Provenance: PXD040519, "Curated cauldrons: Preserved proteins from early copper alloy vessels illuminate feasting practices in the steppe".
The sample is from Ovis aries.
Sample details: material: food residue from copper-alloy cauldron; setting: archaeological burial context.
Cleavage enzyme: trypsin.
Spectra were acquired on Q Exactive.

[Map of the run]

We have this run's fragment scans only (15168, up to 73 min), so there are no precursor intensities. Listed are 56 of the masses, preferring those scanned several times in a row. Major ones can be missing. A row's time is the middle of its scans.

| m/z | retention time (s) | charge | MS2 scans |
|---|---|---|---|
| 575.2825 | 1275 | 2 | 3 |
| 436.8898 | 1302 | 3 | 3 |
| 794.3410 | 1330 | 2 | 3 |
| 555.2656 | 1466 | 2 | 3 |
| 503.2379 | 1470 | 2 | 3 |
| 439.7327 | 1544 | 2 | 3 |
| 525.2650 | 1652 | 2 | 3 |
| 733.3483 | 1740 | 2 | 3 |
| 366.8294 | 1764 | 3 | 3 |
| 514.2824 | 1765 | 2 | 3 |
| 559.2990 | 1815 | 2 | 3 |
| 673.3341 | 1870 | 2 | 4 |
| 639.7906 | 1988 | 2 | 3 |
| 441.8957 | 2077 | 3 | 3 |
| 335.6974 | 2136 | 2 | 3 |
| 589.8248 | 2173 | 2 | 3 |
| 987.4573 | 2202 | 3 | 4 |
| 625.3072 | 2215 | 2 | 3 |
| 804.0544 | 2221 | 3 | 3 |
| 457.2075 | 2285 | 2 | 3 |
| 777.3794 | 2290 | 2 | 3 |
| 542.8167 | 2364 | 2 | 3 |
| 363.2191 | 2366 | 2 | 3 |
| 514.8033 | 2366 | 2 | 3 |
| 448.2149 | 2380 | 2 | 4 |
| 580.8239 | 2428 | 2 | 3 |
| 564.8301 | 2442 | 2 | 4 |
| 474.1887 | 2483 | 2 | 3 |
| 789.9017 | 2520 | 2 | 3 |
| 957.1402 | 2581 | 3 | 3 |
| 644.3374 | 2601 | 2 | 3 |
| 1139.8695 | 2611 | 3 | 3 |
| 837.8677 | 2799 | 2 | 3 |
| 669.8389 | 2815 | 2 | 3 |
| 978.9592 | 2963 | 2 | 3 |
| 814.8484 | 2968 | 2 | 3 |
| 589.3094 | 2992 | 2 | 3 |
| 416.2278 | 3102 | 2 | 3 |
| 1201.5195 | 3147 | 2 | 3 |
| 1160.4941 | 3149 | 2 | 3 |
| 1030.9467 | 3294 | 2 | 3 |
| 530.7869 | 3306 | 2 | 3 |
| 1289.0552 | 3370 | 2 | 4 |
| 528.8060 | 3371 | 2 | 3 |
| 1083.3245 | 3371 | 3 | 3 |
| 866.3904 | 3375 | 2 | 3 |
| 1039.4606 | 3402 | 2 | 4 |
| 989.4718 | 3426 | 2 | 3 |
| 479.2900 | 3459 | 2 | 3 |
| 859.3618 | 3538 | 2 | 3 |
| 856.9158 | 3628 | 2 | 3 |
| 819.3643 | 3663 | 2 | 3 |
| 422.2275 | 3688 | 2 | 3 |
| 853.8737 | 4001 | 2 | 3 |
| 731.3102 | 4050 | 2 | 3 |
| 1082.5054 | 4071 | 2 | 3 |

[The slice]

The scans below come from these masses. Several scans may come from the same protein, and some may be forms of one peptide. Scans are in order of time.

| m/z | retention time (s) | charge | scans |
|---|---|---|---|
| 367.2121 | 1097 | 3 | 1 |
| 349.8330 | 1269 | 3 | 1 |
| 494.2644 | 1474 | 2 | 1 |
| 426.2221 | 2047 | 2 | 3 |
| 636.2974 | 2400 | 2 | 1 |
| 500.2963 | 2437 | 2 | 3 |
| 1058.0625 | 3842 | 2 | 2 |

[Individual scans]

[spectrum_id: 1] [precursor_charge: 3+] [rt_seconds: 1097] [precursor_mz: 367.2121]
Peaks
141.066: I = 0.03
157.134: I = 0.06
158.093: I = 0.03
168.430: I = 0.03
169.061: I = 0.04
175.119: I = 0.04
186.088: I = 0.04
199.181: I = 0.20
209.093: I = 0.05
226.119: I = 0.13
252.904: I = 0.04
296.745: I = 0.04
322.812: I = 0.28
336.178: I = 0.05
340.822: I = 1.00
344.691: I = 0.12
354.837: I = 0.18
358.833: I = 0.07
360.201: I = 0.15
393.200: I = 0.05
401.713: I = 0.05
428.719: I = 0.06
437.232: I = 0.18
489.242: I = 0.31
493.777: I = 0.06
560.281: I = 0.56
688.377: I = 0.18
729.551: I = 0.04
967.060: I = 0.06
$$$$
Labelled peaks: 175.119 y1 +R, 360.201 y3 +NA, 489.242 y4 +E, 560.281 y5 +A, 688.377 y6 +K, 344.691 y6 2+, 401.713 y7 2+ +N, 437.232 y8 2+ +A, 493.777 y9 2+ +L, 158.093 y1-NH3, 336.178 y6-NH3 2+, 393.200 y7-NH3 2+, 428.719 y8-NH3 2+, 199.181 a2, 186.088 internal AN
Best match: ILANKAENAR
Reliability: very strong

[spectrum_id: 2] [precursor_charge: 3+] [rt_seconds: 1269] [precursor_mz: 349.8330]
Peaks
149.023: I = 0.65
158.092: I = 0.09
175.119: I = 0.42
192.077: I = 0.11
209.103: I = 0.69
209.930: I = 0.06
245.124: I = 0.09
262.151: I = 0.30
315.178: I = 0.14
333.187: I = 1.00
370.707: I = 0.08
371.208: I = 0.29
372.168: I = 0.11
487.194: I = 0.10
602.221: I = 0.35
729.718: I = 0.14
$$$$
Labelled peaks: 175.119 y1 +R, 262.151 y2 +S, 333.187 y3 +A, 209.103 b2 +AH, 372.168 b3 +Y, 487.194 b4 +D, 602.221 b5 +D, 158.092 y1-NH3, 245.124 y2-NH3, 315.178 y3-H2O
Best match: AHYDDIASR
Reliability: very strong

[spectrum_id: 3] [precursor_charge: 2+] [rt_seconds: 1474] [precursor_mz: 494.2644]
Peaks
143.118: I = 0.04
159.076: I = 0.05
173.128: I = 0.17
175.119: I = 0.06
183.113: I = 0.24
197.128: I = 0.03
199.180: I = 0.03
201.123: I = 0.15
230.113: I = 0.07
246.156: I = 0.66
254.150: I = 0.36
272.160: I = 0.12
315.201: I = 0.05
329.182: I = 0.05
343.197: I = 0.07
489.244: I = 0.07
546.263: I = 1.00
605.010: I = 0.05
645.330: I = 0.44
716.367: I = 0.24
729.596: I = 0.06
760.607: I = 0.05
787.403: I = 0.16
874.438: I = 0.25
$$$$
Labelled peaks: 175.119 y1 +R, 246.156 y2 +A, 645.330 y6, 716.367 y7 +A, 787.403 y8 +A, 874.438 y9 +S, 201.123 b2 +LS, 272.160 b3 +A, 343.197 b4 +A, 183.113 b2-H2O, 254.150 b3-H2O, 173.128 a2, 315.201 a4, 159.076 internal SA, 230.113 internal SAA
Best match: LSAAAQEAAR
Reliability: moderate

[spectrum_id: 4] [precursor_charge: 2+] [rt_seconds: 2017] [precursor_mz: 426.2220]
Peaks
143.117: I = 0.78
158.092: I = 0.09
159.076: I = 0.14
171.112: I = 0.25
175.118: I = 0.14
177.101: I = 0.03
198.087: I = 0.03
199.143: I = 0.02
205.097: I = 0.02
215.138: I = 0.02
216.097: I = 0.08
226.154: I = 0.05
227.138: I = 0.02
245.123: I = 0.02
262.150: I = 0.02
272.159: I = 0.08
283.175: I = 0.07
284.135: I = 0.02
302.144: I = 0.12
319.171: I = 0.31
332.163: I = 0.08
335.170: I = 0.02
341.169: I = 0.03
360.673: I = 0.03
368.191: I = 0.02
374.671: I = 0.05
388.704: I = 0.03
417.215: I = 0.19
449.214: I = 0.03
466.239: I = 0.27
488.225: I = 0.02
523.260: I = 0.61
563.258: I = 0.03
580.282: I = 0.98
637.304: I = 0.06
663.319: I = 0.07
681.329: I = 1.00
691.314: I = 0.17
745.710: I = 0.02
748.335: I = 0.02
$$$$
Labelled peaks: 175.118 y1 +R, 262.150 y2 +S, 319.171 y3 +G, 466.239 y4 +F, 523.260 y5 +G, 580.282 y6 +G, 681.329 y7 +T, 341.169 y7 2+, 171.112 b2 +GL, 272.159 b3 +T, 158.092 y1-NH3, 245.123 y2-NH3, 302.144 y3-NH3, 449.214 y4-NH3, 563.258 y6-NH3, 663.319 y7-H2O, 332.163 y7-H2O 2+, 388.704 y8-H2O 2+, 368.191 b5-H2O, 143.117 a2, 417.215 precursor-H2O 2+, 159.076 internal TG, 177.101 internal GF-CO, 198.087 internal TGG-H2O, 205.097 internal GF, 215.138 internal LT, 216.097 internal TGG
Best match: GLTGGFGSR
Reliability: very strong

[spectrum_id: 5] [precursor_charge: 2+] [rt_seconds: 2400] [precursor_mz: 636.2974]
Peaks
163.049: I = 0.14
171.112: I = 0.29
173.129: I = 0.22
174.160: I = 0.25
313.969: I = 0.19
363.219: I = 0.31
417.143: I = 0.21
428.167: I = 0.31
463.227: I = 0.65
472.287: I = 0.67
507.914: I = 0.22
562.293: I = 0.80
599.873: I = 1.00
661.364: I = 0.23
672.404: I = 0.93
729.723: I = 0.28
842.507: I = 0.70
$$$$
Labelled peaks: -
Best match: no peptide assigned

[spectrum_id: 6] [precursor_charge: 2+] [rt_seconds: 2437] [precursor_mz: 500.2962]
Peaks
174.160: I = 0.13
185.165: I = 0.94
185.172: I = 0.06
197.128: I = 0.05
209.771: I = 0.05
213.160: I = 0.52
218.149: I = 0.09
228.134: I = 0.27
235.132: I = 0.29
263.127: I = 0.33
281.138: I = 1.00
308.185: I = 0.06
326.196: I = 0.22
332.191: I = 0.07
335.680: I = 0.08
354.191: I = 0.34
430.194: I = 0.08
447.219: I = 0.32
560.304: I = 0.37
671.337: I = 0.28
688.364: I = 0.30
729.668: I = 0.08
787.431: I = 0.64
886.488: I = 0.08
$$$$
Labelled peaks: 218.149 y2 +AK, 332.191 y3 +N, 447.219 y4 +D, 560.304 y5 +I, 688.364 y6 +Q, 787.431 y7 +V, 213.160 b2 +LV, 430.194 y4-NH3, 671.337 y6-NH3, 335.680 y6-H2O 2+, 185.165 a2, 228.134 internal VQ
Best match: LVVQIDNAK
Reliability: very strong

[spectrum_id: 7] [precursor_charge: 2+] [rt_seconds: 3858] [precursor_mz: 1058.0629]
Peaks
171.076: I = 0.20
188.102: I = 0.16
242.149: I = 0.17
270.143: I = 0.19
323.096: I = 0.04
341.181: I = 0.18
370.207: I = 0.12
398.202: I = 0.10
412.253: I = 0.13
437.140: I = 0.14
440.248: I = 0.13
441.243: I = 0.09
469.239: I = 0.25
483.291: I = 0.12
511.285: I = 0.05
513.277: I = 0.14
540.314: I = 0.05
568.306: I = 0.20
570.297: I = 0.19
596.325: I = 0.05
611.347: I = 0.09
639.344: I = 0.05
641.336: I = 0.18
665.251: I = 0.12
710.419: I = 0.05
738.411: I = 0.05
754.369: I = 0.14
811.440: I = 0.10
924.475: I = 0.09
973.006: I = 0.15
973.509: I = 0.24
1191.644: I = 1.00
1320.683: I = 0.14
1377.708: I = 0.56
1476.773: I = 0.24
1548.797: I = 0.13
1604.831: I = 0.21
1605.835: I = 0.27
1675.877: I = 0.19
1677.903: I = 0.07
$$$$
Labelled peaks: 513.277 y5, 570.297 y6 +G, 641.336 y7 +A, 811.440 y9 +GI, 1191.644 y13, 596.325 y13 2+, 1320.683 y14 +E, 1377.708 y15 +G, 1476.773 y16 +V, 973.006 y22 2+, 639.344 b8, 738.411 b9 +V, 924.475 b11 +GE, 611.347 a8, 710.419 a9, 171.076 internal P(+15.99)G, 242.149 internal GIA, 469.239 internal PGVAGS, 973.509 y22 2+ 13C
Best match: GLPGVAGSVGEP(+15.99)GPLGIAGPP(+15.99)GAR
Reliability: very weak

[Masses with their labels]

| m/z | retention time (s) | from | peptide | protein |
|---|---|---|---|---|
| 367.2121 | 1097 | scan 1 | ILANKAENAR | a variant or close relative of Keratin, type I microfibrillar 48 kDa, component 8C-1 (P02534) |
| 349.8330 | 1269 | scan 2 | AHYDDIASR | a variant or close relative of Keratin, type II microfibrillar, component 7C (P15241) |
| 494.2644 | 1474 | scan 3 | LSAAAQEAAR (uncertain) | - |
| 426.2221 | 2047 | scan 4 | GLTGGFGSR | Keratin, type II microfibrillar, component 7C (P15241) (or a close relative) |
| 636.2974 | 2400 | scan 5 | no label | - |
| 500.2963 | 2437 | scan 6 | LVVQIDNAK | Keratin, type I microfibrillar 48 kDa, component 8C-1 (P02534) (or a close relative) |
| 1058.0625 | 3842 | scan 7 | GLPGVAGSVGEP(+15.99)GPLGIAGPP(+15.99)GAR (only a guess) | COL1A2, if the peptide is right |

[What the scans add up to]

- Scans 1 and 6: 2 peptides of Keratin, type I microfibrillar 48 kDa, component 8C-1 (P02534) or of its close relatives.
- Scans 2 and 4: 2 peptides of Keratin, type II microfibrillar, component 7C (P15241) or of its close relatives.